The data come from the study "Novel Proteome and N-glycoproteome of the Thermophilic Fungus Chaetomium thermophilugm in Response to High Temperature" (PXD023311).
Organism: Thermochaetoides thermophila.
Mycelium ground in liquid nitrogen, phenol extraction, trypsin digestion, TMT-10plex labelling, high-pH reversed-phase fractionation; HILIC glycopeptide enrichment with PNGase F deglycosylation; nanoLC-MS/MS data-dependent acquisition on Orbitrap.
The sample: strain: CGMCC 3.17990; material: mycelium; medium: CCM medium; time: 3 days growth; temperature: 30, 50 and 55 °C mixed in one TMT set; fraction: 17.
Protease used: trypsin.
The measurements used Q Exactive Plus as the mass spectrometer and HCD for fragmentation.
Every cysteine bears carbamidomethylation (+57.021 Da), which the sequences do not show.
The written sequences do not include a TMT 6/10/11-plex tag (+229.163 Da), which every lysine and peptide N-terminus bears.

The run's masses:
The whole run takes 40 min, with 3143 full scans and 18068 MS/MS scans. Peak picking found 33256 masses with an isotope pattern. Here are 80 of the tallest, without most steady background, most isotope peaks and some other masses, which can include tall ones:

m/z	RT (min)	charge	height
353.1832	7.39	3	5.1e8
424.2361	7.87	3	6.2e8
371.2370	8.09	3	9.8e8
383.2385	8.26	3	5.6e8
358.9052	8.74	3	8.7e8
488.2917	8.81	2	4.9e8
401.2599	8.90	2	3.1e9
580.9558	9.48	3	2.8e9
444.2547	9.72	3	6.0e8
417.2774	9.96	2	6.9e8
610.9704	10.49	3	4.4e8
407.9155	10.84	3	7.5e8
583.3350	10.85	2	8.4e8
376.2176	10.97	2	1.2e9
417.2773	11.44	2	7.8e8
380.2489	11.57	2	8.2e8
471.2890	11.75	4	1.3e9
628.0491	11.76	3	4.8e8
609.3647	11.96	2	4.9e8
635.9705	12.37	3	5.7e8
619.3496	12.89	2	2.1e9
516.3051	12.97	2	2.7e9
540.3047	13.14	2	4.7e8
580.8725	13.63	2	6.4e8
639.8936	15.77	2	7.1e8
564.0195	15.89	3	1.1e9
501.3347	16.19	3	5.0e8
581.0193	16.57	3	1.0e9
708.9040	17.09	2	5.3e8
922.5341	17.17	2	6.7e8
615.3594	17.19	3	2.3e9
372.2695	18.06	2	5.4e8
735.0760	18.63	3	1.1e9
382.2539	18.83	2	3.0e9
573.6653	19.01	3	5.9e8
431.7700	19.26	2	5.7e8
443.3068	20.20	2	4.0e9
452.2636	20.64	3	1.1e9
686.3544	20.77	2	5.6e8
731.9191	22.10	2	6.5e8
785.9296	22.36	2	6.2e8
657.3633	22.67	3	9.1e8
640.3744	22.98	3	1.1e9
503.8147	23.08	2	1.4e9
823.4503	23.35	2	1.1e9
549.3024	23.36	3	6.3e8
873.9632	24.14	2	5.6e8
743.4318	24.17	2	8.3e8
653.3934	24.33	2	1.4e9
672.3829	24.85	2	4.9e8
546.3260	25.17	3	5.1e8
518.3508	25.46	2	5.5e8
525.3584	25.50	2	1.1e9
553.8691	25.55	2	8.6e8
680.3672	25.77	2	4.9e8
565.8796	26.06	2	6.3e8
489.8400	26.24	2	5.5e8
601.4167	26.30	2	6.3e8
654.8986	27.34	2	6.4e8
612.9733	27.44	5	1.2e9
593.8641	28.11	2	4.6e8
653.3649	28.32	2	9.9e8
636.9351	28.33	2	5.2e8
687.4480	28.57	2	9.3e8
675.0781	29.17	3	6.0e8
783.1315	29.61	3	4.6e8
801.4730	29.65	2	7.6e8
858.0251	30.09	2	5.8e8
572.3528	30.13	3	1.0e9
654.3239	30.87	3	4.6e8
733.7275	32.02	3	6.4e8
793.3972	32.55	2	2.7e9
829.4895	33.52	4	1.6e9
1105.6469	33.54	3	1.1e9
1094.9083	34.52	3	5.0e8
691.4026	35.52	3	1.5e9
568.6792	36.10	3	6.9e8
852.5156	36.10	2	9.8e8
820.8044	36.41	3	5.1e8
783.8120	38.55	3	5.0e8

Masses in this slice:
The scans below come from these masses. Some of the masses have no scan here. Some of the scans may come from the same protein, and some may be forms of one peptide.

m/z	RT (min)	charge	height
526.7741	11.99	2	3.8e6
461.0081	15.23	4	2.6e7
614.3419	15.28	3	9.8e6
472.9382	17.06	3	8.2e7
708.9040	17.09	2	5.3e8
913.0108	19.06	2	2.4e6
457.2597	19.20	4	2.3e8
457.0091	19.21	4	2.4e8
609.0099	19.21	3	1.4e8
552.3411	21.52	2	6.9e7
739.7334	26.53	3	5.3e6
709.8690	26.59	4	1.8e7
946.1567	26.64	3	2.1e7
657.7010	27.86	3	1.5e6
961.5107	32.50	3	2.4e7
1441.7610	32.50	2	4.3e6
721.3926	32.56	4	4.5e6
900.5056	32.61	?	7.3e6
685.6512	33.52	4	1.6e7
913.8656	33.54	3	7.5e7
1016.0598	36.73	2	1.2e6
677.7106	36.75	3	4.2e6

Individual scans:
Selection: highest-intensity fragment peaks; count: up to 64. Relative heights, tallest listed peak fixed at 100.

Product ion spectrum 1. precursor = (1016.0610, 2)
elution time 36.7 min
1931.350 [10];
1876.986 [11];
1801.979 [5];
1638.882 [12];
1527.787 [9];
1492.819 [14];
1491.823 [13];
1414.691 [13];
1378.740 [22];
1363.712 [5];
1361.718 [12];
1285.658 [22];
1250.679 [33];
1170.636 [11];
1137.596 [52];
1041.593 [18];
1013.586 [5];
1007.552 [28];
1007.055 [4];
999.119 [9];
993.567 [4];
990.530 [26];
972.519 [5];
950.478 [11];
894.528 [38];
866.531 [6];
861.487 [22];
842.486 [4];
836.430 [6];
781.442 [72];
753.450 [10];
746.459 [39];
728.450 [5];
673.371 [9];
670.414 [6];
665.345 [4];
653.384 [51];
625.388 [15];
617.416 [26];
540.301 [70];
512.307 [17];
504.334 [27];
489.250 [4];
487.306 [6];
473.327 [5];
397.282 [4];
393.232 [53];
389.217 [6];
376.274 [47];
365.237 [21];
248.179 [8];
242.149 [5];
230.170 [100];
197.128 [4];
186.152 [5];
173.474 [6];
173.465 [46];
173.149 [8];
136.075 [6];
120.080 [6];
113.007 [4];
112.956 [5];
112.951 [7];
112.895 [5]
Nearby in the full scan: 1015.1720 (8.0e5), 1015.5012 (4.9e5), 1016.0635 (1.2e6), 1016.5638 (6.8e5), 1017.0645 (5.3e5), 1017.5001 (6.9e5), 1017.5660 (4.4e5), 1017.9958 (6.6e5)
Proposed peptide: YFIQLFEDELQK (very strong, 99%)
Annotation: 376.274 -> y1, 504.334 -> y2, 617.416 -> y3, 746.459 -> y4, 861.487 -> y5, 990.530 -> y6, 1137.596 -> y7, 1250.679 -> y8, 1378.740 -> y9, 1491.823 -> y10, 1638.882 -> y11, 393.232 -> b1, 540.301 -> b2, 653.384 -> b3, 781.442 -> b4, 894.528 -> b5, 1041.593 -> b6, 1170.636 -> b7, 1285.658 -> b8, 1527.787 -> b10, 487.306 -> y2-NH3, 728.450 -> y4-H2O, 972.519 -> y6-H2O, 1361.718 -> y9-NH3, 365.237 -> a1, 512.307 -> a2, 625.388 -> a3, 753.450 -> a4, 866.531 -> a5, 1007.055 -> precursor-H2O(2+), 1007.552 -> precursor-NH3(2+), 242.149 -> internal-IQ, 389.217 -> internal-FIQ, 120.080 -> immonium F, 136.075 -> immonium Y, 230.170 -> whole tag, 1492.819 -> y10 13C

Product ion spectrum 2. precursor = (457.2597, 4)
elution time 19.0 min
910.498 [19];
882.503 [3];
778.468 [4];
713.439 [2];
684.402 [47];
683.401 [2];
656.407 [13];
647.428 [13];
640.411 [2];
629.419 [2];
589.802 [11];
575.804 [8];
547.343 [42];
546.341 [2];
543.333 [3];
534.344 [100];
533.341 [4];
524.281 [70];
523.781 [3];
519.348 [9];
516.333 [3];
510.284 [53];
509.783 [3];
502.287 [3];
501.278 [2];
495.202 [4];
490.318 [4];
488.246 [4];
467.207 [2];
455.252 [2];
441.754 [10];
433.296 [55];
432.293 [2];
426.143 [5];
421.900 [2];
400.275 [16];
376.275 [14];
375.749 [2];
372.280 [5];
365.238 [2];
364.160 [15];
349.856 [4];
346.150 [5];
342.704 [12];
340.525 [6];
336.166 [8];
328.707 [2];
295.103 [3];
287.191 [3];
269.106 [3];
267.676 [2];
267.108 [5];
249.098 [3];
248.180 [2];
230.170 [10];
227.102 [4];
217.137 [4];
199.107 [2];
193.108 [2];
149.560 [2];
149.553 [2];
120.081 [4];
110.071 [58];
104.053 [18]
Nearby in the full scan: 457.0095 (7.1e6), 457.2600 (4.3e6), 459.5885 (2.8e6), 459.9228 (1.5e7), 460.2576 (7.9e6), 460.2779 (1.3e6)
Proposed peptide: GLFHPEHMITGK at M+1 (very strong, 99%)
Annotation: 376.275 -> y1, 433.296 -> y2, 534.344 -> y3, 267.676 -> y3(2+), 647.428 -> y4, 778.468 -> y5, 287.191 -> b1, 400.275 -> b2, 547.343 -> b3, 684.402 -> b4, 342.704 -> b4(2+), 910.498 -> b6, 524.281 -> b7(2+), 349.856 -> b7(3+), 589.802 -> b8(2+), 516.333 -> y3-H2O, 629.419 -> y4-H2O, 372.280 -> a2, 519.348 -> a3, 656.407 -> a4, 882.503 -> a6, 199.107 -> internal-PE-CO, 227.102 -> internal-PE, 249.098 -> internal-EH-H2O, 267.108 -> internal-EH, 269.106 -> internal-HM, 346.150 -> internal-HPE-H2O, 364.160 -> internal-HPE, 495.202 -> internal-PEHM, 104.053 -> immonium M, 110.071 -> immonium H, 120.081 -> immonium F, 230.170 -> whole tag

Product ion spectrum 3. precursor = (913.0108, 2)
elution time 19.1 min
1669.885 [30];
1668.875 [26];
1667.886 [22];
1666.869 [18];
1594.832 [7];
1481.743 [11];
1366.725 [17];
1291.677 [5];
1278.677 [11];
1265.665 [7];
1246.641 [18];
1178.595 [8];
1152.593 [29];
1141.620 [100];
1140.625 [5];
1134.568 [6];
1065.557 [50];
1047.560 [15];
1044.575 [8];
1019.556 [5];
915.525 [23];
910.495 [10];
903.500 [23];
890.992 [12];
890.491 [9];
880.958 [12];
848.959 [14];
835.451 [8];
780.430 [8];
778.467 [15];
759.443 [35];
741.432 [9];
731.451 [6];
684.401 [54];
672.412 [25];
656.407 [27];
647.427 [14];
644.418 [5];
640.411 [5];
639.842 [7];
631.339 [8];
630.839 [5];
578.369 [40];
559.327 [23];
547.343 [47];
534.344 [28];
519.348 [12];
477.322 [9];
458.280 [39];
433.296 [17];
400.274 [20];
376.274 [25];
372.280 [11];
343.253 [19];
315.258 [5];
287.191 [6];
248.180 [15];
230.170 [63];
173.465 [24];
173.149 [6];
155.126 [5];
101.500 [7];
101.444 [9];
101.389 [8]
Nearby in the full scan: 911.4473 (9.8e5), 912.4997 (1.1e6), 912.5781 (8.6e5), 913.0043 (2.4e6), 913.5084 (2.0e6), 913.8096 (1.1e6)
Proposed peptide: GLFHPEHMITGK (very strong, 99%)
Annotation: 376.274 -> y1, 433.296 -> y2, 534.344 -> y3, 647.427 -> y4, 778.467 -> y5, 915.525 -> y6, 1044.575 -> y7, 1141.620 -> y8, 1278.677 -> y9, 639.842 -> y9(2+), 287.191 -> b1, 400.274 -> b2, 547.343 -> b3, 684.401 -> b4, 910.495 -> b6, 1047.560 -> b7, 1178.595 -> b8, 1291.677 -> b9, 630.839 -> y9-H2O(2+), 372.280 -> a2, 519.348 -> a3, 656.407 -> a4, 1019.556 -> a7, 230.170 -> whole tag, 631.339 -> y9-H2O(2+) 13C

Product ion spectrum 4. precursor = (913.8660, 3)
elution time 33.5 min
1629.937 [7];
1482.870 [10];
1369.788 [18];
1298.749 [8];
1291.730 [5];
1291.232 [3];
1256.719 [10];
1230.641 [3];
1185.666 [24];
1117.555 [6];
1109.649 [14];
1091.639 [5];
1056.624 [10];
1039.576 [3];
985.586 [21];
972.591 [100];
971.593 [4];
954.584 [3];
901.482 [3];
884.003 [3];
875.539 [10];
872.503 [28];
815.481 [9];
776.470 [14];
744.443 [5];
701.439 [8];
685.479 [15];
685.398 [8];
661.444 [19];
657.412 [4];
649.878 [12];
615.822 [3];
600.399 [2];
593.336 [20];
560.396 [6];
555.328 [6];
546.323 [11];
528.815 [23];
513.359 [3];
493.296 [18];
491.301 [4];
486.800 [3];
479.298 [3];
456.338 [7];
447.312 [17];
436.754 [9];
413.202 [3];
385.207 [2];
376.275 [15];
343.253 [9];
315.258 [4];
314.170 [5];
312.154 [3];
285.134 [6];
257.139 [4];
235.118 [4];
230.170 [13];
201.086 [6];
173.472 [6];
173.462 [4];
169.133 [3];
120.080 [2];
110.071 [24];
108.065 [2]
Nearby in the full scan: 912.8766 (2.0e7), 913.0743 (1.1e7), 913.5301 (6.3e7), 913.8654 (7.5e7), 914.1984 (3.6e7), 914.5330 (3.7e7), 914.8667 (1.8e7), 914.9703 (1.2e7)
Proposed peptide: LLGSGSAGIAELAIFHPVDTIAK at M+1 (very strong, 99%)
Annotation: 376.275 -> y1, 447.312 -> y2, 560.396 -> y3, 661.444 -> y4, 776.470 -> y5, 875.539 -> y6, 972.591 -> y7, 486.800 -> y7(2+), 1109.649 -> y8, 555.328 -> y8(2+), 1256.719 -> y9, 685.398 -> y10(2+), 343.253 -> b1, 456.338 -> b2, 513.359 -> b3, 657.412 -> b5, 744.443 -> b6, 815.481 -> b7, 872.503 -> b8, 985.586 -> b9, 1056.624 -> b10, 1185.666 -> b11, 1298.749 -> b12, 1369.788 -> b13, 1482.870 -> b14, 1629.937 -> b15, 884.003 -> b16(2+), 1039.576 -> b19(2+), 954.584 -> y7-H2O, 1091.639 -> y8-H2O, 546.323 -> y8-H2O(2+), 315.258 -> a1, 201.086 -> internal-AE, 235.118 -> internal-HP, 257.139 -> internal-FH-CO, 285.134 -> internal-FH, 312.154 -> internal-PVD, 314.170 -> internal-IAE, 385.207 -> internal-AELA, 413.202 -> internal-PVDT, 110.071 -> immonium H, 120.080 -> immonium F, 230.170 -> whole tag

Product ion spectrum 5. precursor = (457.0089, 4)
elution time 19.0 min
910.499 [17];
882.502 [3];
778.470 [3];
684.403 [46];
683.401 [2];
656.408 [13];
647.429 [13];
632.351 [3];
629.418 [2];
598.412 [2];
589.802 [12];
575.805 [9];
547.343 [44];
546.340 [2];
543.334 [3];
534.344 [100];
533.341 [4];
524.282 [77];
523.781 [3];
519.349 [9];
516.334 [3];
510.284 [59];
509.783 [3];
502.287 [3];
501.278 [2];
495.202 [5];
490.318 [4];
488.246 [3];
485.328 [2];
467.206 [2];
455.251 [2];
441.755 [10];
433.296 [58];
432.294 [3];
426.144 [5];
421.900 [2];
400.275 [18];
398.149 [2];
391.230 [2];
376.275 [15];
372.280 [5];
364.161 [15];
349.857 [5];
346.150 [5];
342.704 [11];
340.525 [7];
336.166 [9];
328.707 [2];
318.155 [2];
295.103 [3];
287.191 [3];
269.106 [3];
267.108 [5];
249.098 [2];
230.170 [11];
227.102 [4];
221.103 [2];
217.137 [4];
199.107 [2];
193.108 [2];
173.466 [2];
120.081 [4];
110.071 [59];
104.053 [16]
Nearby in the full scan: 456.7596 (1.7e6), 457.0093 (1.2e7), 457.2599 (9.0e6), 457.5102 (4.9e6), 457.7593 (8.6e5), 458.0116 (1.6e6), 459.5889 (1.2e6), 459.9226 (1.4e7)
Same neutral mass as scan 3, in a different charge state and at about the same time. The peaks in common include scan 3's b3, b4, b6, y1, y2, y3, y4 and y5.
Proposed peptide: GLFHPEHMITGK (very strong, 99%)
Annotation: 376.275 -> y1, 433.296 -> y2, 534.344 -> y3, 647.429 -> y4, 778.470 -> y5, 287.191 -> b1, 400.275 -> b2, 547.343 -> b3, 684.403 -> b4, 342.704 -> b4(2+), 391.230 -> b5(2+), 910.499 -> b6, 524.282 -> b7(2+), 349.857 -> b7(3+), 589.802 -> b8(2+), 516.334 -> y3-H2O, 629.418 -> y4-H2O, 372.280 -> a2, 519.349 -> a3, 656.408 -> a4, 882.502 -> a6, 199.107 -> internal-PE-CO, 227.102 -> internal-PE, 249.098 -> internal-EH-H2O, 267.108 -> internal-EH, 269.106 -> internal-HM, 346.150 -> internal-HPE-H2O, 364.161 -> internal-HPE, 398.149 -> internal-EHM, 495.202 -> internal-PEHM, 104.053 -> immonium M, 110.071 -> immonium H, 120.081 -> immonium F, 230.170 -> whole tag

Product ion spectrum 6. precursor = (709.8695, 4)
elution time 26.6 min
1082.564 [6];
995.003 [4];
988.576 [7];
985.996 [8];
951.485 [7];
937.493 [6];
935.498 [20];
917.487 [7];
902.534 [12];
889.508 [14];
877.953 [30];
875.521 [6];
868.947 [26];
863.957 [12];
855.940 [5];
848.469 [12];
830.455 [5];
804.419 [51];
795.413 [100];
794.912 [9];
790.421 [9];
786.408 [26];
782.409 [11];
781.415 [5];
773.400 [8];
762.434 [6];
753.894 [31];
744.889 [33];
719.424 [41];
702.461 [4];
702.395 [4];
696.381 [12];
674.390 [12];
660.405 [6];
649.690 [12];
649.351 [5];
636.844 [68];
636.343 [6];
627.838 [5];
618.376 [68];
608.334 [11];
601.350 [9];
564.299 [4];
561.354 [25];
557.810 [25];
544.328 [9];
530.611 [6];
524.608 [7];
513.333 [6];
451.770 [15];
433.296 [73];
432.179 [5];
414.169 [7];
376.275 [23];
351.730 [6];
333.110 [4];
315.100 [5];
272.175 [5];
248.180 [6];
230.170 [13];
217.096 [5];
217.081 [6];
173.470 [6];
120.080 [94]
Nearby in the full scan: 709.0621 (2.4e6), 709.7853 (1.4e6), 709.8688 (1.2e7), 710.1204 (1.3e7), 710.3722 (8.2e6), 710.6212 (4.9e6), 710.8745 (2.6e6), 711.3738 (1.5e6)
Proposed peptide: KN(deam)AEPDTGFSTFFSETGQGK (very strong, 99%)
Annotation: 376.275 -> y1, 433.296 -> y2, 561.354 -> y3, 618.376 -> y4, 719.424 -> y5, 848.469 -> y6, 935.498 -> y7, 1082.564 -> y8, 351.730 -> b2(2+), 902.534 -> b4, 451.770 -> b4(2+), 557.810 -> b6(2+), 608.334 -> b7(2+), 636.844 -> b8(2+), 753.894 -> b10(2+), 804.419 -> b11(2+), 877.953 -> b12(2+), 951.485 -> b13(2+), 995.003 -> b14(2+), 544.328 -> y3-NH3, 601.350 -> y4-NH3, 702.395 -> y5-NH3, 830.455 -> y6-H2O, 917.487 -> y7-H2O, 627.838 -> b8-H2O(2+), 744.889 -> b10-H2O(2+), 795.413 -> b11-H2O(2+), 868.947 -> b12-H2O(2+), 985.996 -> b14-H2O(2+), 217.081 -> internal-DT, 120.080 -> immonium F, 230.170 -> whole tag

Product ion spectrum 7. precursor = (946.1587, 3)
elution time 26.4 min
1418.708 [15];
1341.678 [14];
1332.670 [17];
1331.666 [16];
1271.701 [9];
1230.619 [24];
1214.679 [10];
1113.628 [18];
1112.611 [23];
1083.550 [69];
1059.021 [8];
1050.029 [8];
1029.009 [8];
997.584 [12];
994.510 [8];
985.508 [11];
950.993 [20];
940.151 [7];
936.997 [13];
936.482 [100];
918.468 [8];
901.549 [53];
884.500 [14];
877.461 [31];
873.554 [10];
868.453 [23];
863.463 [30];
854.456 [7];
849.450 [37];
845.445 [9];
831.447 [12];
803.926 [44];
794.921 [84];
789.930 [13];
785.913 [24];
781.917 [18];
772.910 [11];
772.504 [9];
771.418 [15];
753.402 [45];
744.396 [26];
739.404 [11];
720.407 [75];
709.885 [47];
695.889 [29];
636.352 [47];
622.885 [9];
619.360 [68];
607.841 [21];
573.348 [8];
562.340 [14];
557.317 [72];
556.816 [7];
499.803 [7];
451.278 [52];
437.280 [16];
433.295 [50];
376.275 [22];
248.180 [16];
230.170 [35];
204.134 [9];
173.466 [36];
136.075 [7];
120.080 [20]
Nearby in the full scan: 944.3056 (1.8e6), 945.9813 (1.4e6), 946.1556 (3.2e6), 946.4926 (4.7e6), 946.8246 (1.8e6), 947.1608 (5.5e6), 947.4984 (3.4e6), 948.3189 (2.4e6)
Proposed peptide: KNAEPDTGFSTFFSETGQ(deam)GK (very strong, 99%)
Annotation: 376.275 -> y1, 433.295 -> y2, 562.340 -> y3, 619.360 -> y4, 720.407 -> y5, 849.450 -> y6, 936.482 -> y7, 1083.550 -> y8, 1230.619 -> y9, 1331.666 -> y10, 1418.708 -> y11, 772.504 -> b3, 901.549 -> b4, 451.278 -> b4(2+), 499.803 -> b5(2+), 1113.628 -> b6, 557.317 -> b6(2+), 1214.679 -> b7, 607.841 -> b7(2+), 1271.701 -> b8, 636.352 -> b8(2+), 709.885 -> b9(2+), 753.402 -> b10(2+), 803.926 -> b11(2+), 877.461 -> b12(2+), 950.993 -> b13(2+), 994.510 -> b14(2+), 831.447 -> y6-H2O, 918.468 -> y7-H2O, 744.396 -> b10-H2O(2+), 794.921 -> b11-H2O(2+), 868.453 -> b12-H2O(2+), 985.508 -> b14-H2O(2+), 1050.029 -> b15-H2O(2+), 873.554 -> a4, 940.151 -> precursor-H2O(3+), 120.080 -> immonium F, 230.170 -> whole tag, 1332.670 -> y10 13C

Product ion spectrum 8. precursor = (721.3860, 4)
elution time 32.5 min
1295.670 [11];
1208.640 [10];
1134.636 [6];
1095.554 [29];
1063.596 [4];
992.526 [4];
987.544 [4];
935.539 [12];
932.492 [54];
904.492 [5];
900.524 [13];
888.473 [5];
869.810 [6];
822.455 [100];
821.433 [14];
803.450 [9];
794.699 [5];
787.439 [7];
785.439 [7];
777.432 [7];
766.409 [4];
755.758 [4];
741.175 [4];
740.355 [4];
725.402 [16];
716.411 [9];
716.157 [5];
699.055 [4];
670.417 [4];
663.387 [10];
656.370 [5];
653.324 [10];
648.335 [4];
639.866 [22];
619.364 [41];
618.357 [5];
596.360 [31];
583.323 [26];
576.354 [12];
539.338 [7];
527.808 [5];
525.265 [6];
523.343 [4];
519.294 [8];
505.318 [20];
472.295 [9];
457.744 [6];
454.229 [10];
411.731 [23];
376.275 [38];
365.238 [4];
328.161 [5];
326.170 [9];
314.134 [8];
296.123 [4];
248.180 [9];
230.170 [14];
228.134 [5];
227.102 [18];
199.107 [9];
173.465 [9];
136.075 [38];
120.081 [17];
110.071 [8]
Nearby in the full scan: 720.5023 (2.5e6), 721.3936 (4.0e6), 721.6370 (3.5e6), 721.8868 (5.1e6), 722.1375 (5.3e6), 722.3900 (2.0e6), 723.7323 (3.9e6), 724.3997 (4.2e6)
Proposed peptide: ELFPSEYLSPEVQAQLPEGYK (very strong, 99%)
Annotation: 376.275 -> y1, 539.338 -> y2, 596.360 -> y3, 725.402 -> y4, 822.455 -> y5, 411.731 -> y5(2+), 935.539 -> y6, 1063.596 -> y7, 1134.636 -> y8, 472.295 -> b2, 619.364 -> b3, 716.411 -> b4, 803.450 -> b5, 932.492 -> b6, 1095.554 -> b7, 1208.640 -> b8, 1295.670 -> b9, 785.439 -> b5-H2O, 904.492 -> a6, 199.107 -> internal-PE-CO, 227.102 -> internal-PE, 228.134 -> internal-VQ, 296.123 -> internal-PSE-H2O, 314.134 -> internal-PSE, 326.170 -> internal-PEV, 328.161 -> internal-QAQ, 454.229 -> internal-PEVQ, 525.265 -> internal-PEVQA, 653.324 -> internal-PEVQAQ, 120.081 -> immonium F, 136.075 -> immonium Y, 230.170 -> whole tag

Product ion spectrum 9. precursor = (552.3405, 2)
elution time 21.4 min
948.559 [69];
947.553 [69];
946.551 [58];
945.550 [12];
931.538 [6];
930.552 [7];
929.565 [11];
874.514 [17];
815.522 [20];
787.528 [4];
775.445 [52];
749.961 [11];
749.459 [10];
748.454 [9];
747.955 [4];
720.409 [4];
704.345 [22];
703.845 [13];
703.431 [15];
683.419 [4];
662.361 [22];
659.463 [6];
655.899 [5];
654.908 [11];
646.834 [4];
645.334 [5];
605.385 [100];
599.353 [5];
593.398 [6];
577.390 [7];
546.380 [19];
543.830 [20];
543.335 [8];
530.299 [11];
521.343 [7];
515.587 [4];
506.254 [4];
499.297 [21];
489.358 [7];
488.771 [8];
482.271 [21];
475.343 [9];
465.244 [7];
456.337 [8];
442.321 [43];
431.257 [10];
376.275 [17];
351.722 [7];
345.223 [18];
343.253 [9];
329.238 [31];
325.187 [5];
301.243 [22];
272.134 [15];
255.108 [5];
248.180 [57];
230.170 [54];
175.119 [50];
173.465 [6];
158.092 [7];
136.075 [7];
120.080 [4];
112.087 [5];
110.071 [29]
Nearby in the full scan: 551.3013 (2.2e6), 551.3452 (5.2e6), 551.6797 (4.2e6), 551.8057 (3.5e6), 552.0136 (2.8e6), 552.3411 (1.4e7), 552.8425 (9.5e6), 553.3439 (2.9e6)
Proposed peptide: unidentified

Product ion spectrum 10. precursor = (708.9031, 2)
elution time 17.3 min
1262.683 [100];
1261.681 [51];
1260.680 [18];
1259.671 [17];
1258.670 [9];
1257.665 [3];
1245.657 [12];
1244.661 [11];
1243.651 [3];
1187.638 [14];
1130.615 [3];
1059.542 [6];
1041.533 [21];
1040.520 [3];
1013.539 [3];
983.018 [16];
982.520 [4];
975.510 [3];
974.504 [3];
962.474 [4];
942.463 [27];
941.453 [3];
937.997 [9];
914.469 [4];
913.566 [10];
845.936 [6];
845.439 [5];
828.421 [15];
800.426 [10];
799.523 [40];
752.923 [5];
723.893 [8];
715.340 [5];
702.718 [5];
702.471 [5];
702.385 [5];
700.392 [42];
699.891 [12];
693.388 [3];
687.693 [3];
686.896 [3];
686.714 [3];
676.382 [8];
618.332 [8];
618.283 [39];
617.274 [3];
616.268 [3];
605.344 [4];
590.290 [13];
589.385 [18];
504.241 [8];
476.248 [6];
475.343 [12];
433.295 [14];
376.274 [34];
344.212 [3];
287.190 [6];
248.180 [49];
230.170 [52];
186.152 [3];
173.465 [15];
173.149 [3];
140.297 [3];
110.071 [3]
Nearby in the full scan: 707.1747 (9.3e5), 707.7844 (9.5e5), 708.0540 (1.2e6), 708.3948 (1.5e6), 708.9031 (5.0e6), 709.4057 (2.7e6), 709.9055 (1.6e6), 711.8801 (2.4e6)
Proposed peptide: GGCNPLNVK (very strong, 99%)
Annotation: 376.274 -> y1, 475.343 -> y2, 589.385 -> y3, 702.471 -> y4, 799.523 -> y5, 913.566 -> y6, 1130.615 -> y8, 287.190 -> b1, 344.212 -> b2, 504.241 -> b3, 618.283 -> b4, 715.340 -> b5, 828.421 -> b6, 942.463 -> b7, 1041.533 -> b8, 476.248 -> a3, 590.290 -> a4, 800.426 -> a6, 914.469 -> a7, 1013.539 -> a8, 699.891 -> precursor-H2O(2+), 700.392 -> precursor-NH3(2+), 230.170 -> whole tag

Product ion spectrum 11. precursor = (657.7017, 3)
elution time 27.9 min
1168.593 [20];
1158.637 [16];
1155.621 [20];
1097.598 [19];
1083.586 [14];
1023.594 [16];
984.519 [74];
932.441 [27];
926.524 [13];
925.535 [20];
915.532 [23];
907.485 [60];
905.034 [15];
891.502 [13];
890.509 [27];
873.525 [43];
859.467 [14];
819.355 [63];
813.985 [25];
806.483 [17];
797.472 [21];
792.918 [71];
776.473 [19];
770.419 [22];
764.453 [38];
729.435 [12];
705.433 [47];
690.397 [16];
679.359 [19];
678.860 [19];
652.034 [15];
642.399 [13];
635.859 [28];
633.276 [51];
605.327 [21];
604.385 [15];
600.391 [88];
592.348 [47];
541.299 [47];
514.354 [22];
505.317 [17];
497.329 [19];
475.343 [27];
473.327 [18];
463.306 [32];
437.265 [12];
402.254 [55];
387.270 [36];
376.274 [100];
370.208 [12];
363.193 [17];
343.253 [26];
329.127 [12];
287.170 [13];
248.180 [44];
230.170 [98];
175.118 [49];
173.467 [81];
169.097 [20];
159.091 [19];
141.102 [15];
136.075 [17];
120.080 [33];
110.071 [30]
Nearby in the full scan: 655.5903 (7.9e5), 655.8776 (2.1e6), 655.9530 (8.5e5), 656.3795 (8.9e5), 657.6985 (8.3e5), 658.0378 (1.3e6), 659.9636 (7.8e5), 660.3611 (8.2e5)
Proposed peptide: KTDYDAGFLDVLR (very strong, 98%)
Annotation: 175.118 -> y1, 387.270 -> y3, 890.509 -> y8, 1168.593 -> y10, 402.254 -> b3(2+), 541.299 -> b5(2+), 605.327 -> b7(2+), 678.860 -> b8(2+), 792.918 -> b10(2+), 120.080 -> immonium F, 136.075 -> immonium Y, 230.170 -> whole tag, 679.359 -> b8(2+) 13C

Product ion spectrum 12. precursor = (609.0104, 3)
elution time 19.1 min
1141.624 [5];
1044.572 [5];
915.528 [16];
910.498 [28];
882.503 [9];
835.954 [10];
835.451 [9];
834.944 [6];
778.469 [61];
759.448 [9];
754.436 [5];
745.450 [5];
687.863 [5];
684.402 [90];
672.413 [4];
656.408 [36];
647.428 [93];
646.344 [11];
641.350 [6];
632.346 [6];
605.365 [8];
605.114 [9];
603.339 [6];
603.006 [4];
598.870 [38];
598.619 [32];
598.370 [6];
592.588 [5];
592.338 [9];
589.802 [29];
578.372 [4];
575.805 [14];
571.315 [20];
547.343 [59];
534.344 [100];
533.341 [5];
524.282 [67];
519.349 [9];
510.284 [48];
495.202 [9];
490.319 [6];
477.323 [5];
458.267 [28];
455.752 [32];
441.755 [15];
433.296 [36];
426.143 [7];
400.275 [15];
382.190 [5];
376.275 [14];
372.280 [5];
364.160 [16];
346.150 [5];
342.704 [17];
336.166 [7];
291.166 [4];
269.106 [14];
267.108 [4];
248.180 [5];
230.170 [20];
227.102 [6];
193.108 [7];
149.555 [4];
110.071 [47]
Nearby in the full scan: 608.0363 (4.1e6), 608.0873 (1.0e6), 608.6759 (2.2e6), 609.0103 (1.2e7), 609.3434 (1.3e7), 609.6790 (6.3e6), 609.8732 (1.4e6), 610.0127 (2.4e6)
Same neutral mass as scan 3, at another charge and at about the same time. Recurring here: scan 3's y1, y2, y3, y4, y5, y6, y7 and y8.
Proposed peptide: GLFHPEHMITGK (very strong, 99%)
Annotation: 376.275 -> y1, 433.296 -> y2, 534.344 -> y3, 647.428 -> y4, 778.469 -> y5, 915.528 -> y6, 458.267 -> y6(2+), 1044.572 -> y7, 1141.624 -> y8, 571.315 -> y8(2+), 400.275 -> b2, 547.343 -> b3, 684.402 -> b4, 342.704 -> b4(2+), 910.498 -> b6, 455.752 -> b6(2+), 524.282 -> b7(2+), 589.802 -> b8(2+), 646.344 -> b9(2+), 687.863 -> b10-H2O(2+), 372.280 -> a2, 519.349 -> a3, 656.408 -> a4, 882.503 -> a6, 603.006 -> precursor-H2O(3+), 603.339 -> precursor-NH3(3+), 227.102 -> internal-PE, 267.108 -> internal-EH, 269.106 -> internal-HM, 346.150 -> internal-HPE-H2O, 364.160 -> internal-HPE, 382.190 -> internal-FHP, 495.202 -> internal-PEHM, 110.071 -> immonium H, 230.170 -> whole tag

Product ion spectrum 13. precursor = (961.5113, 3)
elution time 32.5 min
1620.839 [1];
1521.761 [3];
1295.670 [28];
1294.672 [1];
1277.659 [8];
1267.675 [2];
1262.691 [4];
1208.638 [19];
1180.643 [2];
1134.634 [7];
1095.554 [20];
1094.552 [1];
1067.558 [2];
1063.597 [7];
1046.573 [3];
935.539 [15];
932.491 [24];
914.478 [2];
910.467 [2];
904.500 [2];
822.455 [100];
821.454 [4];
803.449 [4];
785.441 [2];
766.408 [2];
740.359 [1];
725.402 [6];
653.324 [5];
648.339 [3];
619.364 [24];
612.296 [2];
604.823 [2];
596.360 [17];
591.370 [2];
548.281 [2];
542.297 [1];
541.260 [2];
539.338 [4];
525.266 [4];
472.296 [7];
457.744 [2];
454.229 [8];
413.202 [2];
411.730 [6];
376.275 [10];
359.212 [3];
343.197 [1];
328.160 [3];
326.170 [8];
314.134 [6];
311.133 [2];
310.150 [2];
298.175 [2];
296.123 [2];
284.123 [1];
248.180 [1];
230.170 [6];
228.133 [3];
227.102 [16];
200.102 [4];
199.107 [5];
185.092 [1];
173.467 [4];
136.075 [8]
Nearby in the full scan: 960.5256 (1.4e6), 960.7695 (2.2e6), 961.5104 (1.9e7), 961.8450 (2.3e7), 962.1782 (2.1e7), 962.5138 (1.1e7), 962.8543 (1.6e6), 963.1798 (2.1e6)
Same neutral mass as scan 8, in a different charge state and at about the same time. The peaks in common include that scan's y2, y3, y4, y5, y5(2+), y6, y7 and y8.
Proposed peptide: ELFPSEYLSPEVQAQLPEGYK (very strong, 99%)
Annotation: 376.275 -> y1, 539.338 -> y2, 596.360 -> y3, 725.402 -> y4, 822.455 -> y5, 411.730 -> y5(2+), 935.539 -> y6, 1063.597 -> y7, 1134.634 -> y8, 1262.691 -> y9, 359.212 -> b1, 472.296 -> b2, 619.364 -> b3, 803.449 -> b5, 932.491 -> b6, 1095.554 -> b7, 1208.638 -> b8, 1295.670 -> b9, 1521.761 -> b11, 1620.839 -> b12, 1046.573 -> y7-NH3, 785.441 -> b5-H2O, 914.478 -> b6-H2O, 1277.659 -> b9-H2O, 591.370 -> a3, 904.500 -> a6, 1067.558 -> a7, 1180.643 -> a8, 1267.675 -> a9, 185.092 -> internal-PS, 199.107 -> internal-PE-CO, 200.102 -> internal-QA, 227.102 -> internal-PE, 228.133 -> internal-VQ, 284.123 -> internal-PEG, 296.123 -> internal-PSE-H2O, 298.175 -> internal-LSP, 314.134 -> internal-PSE, 326.170 -> internal-PEV, 328.160 -> internal-QAQ, 413.202 -> internal-SPEV, 454.229 -> internal-PEVQ, 525.266 -> internal-PEVQA, 653.324 -> internal-PEVQAQ, 136.075 -> immonium Y, 230.170 -> whole tag

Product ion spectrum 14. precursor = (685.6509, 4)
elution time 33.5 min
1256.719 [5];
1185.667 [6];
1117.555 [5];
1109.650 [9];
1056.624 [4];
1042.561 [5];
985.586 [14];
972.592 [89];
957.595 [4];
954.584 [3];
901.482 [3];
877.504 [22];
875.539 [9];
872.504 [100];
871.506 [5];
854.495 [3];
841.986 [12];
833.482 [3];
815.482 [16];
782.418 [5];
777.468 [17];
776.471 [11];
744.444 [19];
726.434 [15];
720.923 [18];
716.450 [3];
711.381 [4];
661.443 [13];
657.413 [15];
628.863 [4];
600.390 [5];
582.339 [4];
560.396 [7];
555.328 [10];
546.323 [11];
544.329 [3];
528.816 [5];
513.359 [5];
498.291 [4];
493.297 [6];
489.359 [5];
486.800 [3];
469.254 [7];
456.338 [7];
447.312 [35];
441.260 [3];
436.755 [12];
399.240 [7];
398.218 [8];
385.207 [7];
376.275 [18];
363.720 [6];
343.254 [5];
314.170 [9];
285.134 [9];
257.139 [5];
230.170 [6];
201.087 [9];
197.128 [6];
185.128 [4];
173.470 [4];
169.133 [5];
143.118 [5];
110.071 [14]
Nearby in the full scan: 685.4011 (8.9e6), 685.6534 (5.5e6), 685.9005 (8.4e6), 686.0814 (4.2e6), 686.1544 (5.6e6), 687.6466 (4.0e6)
Proposed peptide: LLGSGSAGIAELAIFHPVDTIAK at M+1 (very strong, 99%)
Annotation: 376.275 -> y1, 447.312 -> y2, 560.396 -> y3, 661.443 -> y4, 776.471 -> y5, 875.539 -> y6, 972.592 -> y7, 486.800 -> y7(2+), 1109.650 -> y8, 555.328 -> y8(2+), 1256.719 -> y9, 628.863 -> y9(2+), 720.923 -> y11(2+), 777.468 -> y12(2+), 841.986 -> y13(2+), 877.504 -> y14(2+), 343.254 -> b1, 456.338 -> b2, 513.359 -> b3, 600.390 -> b4, 657.413 -> b5, 744.444 -> b6, 815.482 -> b7, 872.504 -> b8, 985.586 -> b9, 1056.624 -> b10, 1185.667 -> b11, 954.584 -> y7-H2O, 546.323 -> y8-H2O(2+), 726.434 -> b6-H2O, 854.495 -> b8-H2O, 716.450 -> a6, 957.595 -> a9, 169.133 -> internal-PV-CO, 185.128 -> internal-IA, 197.128 -> internal-PV, 201.087 -> internal-AE, 257.139 -> internal-FH-CO, 285.134 -> internal-FH, 314.170 -> internal-IAE, 385.207 -> internal-AELA, 398.218 -> internal-IFH, 469.254 -> internal-AIFH, 110.071 -> immonium H, 230.170 -> whole tag

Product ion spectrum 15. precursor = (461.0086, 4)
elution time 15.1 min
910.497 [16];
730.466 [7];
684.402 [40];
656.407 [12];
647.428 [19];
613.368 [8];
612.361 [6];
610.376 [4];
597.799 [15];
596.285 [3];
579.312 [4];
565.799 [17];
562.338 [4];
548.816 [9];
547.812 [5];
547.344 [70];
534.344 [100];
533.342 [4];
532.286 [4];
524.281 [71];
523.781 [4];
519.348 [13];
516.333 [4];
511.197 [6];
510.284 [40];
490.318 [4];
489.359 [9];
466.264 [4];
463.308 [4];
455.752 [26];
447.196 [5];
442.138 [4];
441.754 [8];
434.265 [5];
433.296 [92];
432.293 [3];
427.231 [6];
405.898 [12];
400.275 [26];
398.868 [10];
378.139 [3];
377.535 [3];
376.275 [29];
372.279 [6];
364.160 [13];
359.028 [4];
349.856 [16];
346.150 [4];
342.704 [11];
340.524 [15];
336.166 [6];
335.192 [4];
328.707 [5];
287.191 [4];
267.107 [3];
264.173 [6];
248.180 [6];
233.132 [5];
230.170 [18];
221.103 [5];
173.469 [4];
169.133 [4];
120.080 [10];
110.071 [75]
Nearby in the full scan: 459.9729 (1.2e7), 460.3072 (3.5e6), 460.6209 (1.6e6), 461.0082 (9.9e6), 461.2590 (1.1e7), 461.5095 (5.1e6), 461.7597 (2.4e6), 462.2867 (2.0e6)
Compared with scan 12, the neutral mass is about 16.00 Da heavier. Recurring here: that scan's b4(2+), b6, b6(2+), b7(2+), y1, y2, y3 and y4. Shifted by that mass, divided by the ion's charge: scan 12's b8(2+) to 597.799, y6(2+) to 466.264, y8(2+) to 579.312.
Proposed peptide: GLFHPEHM(ox)ITGK (very strong, 99%)
Annotation: 376.275 -> y1, 433.296 -> y2, 534.344 -> y3, 647.428 -> y4, 466.264 -> y6(2+), 579.312 -> y8(2+), 287.191 -> b1, 400.275 -> b2, 547.344 -> b3, 684.402 -> b4, 342.704 -> b4(2+), 910.497 -> b6, 455.752 -> b6(2+), 524.281 -> b7(2+), 349.856 -> b7(3+), 597.799 -> b8(2+), 398.868 -> b8(3+), 516.333 -> y3-H2O, 730.466 -> y5-CH4SO, 434.265 -> y6-CH4SO(2+), 372.279 -> a2, 519.348 -> a3, 656.407 -> a4, 267.107 -> internal-EH, 346.150 -> internal-HPE-H2O, 364.160 -> internal-HPE, 511.197 -> internal-PEHM(ox), 110.071 -> immonium H, 120.080 -> immonium F, 230.170 -> whole tag

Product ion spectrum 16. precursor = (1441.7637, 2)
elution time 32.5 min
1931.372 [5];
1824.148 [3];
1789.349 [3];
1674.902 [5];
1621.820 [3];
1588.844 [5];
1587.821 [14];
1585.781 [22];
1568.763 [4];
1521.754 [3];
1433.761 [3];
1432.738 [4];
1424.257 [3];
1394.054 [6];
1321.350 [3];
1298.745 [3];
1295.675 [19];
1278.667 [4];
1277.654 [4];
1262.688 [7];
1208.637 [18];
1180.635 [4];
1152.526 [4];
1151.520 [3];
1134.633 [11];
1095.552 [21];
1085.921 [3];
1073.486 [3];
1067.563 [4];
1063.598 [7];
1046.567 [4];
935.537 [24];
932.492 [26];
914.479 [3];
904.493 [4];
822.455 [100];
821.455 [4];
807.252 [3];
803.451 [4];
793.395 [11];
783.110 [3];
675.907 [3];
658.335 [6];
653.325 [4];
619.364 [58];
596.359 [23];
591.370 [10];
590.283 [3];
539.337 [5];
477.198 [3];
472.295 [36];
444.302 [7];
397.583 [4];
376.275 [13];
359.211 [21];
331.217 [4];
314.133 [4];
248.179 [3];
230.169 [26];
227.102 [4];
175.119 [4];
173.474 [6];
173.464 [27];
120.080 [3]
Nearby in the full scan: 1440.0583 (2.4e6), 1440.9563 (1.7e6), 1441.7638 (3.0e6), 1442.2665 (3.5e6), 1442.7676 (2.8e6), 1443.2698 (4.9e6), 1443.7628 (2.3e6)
The same neutral mass as scan 13, in a different charge state and at about the same time. Recurring here: scan 13's y1, y2, y3, y5, y6, y7, y8 and y9.
Proposed peptide: ELFPSEYLSPEVQAQLPEGYK (very strong, 99%)
Annotation: 376.275 -> y1, 539.337 -> y2, 596.359 -> y3, 822.455 -> y5, 935.537 -> y6, 1063.598 -> y7, 1134.633 -> y8, 1262.688 -> y9, 1674.902 -> y13, 359.211 -> b1, 472.295 -> b2, 619.364 -> b3, 803.451 -> b5, 932.492 -> b6, 1095.552 -> b7, 1208.637 -> b8, 1295.675 -> b9, 1521.754 -> b11, 1046.567 -> y7-NH3, 914.479 -> b6-H2O, 1277.654 -> b9-H2O, 331.217 -> a1, 444.302 -> a2, 591.370 -> a3, 904.493 -> a6, 1067.563 -> a7, 1180.635 -> a8, 227.102 -> internal-PE, 314.133 -> internal-PSE, 477.198 -> internal-PSEY, 590.283 -> internal-PSEYL, 653.325 -> internal-PEVQAQ, 120.080 -> immonium F, 230.169 -> whole tag, 1278.667 -> b9-H2O 13C

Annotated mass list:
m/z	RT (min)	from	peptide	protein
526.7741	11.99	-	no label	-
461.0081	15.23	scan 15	GLFHPEHM(ox)ITGK	Tubulin alpha chain (G0S1Y1)
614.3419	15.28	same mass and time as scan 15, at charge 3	GLFHPEHM(ox)ITGK	Tubulin alpha chain (G0S1Y1)
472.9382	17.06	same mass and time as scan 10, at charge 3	GGCNPLNVK	Tyrosinase copper-binding domain-containing protein (G0S2W4)
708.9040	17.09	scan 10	GGCNPLNVK	Tyrosinase copper-binding domain-containing protein (G0S2W4)
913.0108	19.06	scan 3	GLFHPEHMITGK	Tubulin alpha chain (G0S1Y1)
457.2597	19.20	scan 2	GLFHPEHMITGK at M+1	Tubulin alpha chain (G0S1Y1)
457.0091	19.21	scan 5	GLFHPEHMITGK	Tubulin alpha chain (G0S1Y1)
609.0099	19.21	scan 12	GLFHPEHMITGK	Tubulin alpha chain (G0S1Y1)
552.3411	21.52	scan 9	no label	-
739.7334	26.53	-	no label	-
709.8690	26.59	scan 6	KN(deam)AEPDTGFSTFFSETGQGK	Tubulin alpha chain (G0S1Y1)
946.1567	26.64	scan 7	KNAEPDTGFSTFFSETGQ(deam)GK	Tubulin alpha chain (G0S1Y1)
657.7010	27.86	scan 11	KTDYDAGFLDVLR	Glucosamine 6-phosphate N-acetyltransferase (G0S0W3)
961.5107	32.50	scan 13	ELFPSEYLSPEVQAQLPEGYK	Glucosamine 6-phosphate N-acetyltransferase (G0S0W3)
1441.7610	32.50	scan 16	ELFPSEYLSPEVQAQLPEGYK	Glucosamine 6-phosphate N-acetyltransferase (G0S0W3)
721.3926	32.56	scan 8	ELFPSEYLSPEVQAQLPEGYK	Glucosamine 6-phosphate N-acetyltransferase (G0S0W3)
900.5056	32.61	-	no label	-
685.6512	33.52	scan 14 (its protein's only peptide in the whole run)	LLGSGSAGIAELAIFHPVDTIAK at M+1	Mitochondrial carrier protein (G0RYM9) (rests on one peptide)
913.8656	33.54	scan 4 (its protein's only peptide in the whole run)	LLGSGSAGIAELAIFHPVDTIAK at M+1	Mitochondrial carrier protein (G0RYM9) (rests on one peptide)
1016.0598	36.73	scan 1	YFIQLFEDELQK	Tyrosinase copper-binding domain-containing protein (G0S2W4)
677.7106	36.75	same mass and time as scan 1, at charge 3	YFIQLFEDELQK	Tyrosinase copper-binding domain-containing protein (G0S2W4)

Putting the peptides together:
- Scans 1 and 10: 2 peptides of Tyrosinase copper-binding domain-containing protein (CTHT_0018720, G0S2W4, Chaetomium thermophilum). These scans cover residues 53-61 and 129-140 of its 382 residues.
- Scans 2, 3, 5, 6, 7, 12 and 15: 2 peptides of Tubulin alpha chain (CTHT_0015250, G0S1Y1, Chaetomium thermophilum). These scans cover residues 41-60 and 85-96 of its 449 residues.
- Scans 8, 11, 13 and 16: 2 peptides of Glucosamine 6-phosphate N-acetyltransferase (CTHT_0011460, G0S0W3, Chaetomium thermophilum). These scans cover residues 5-25 and 31-43 of its 178 residues.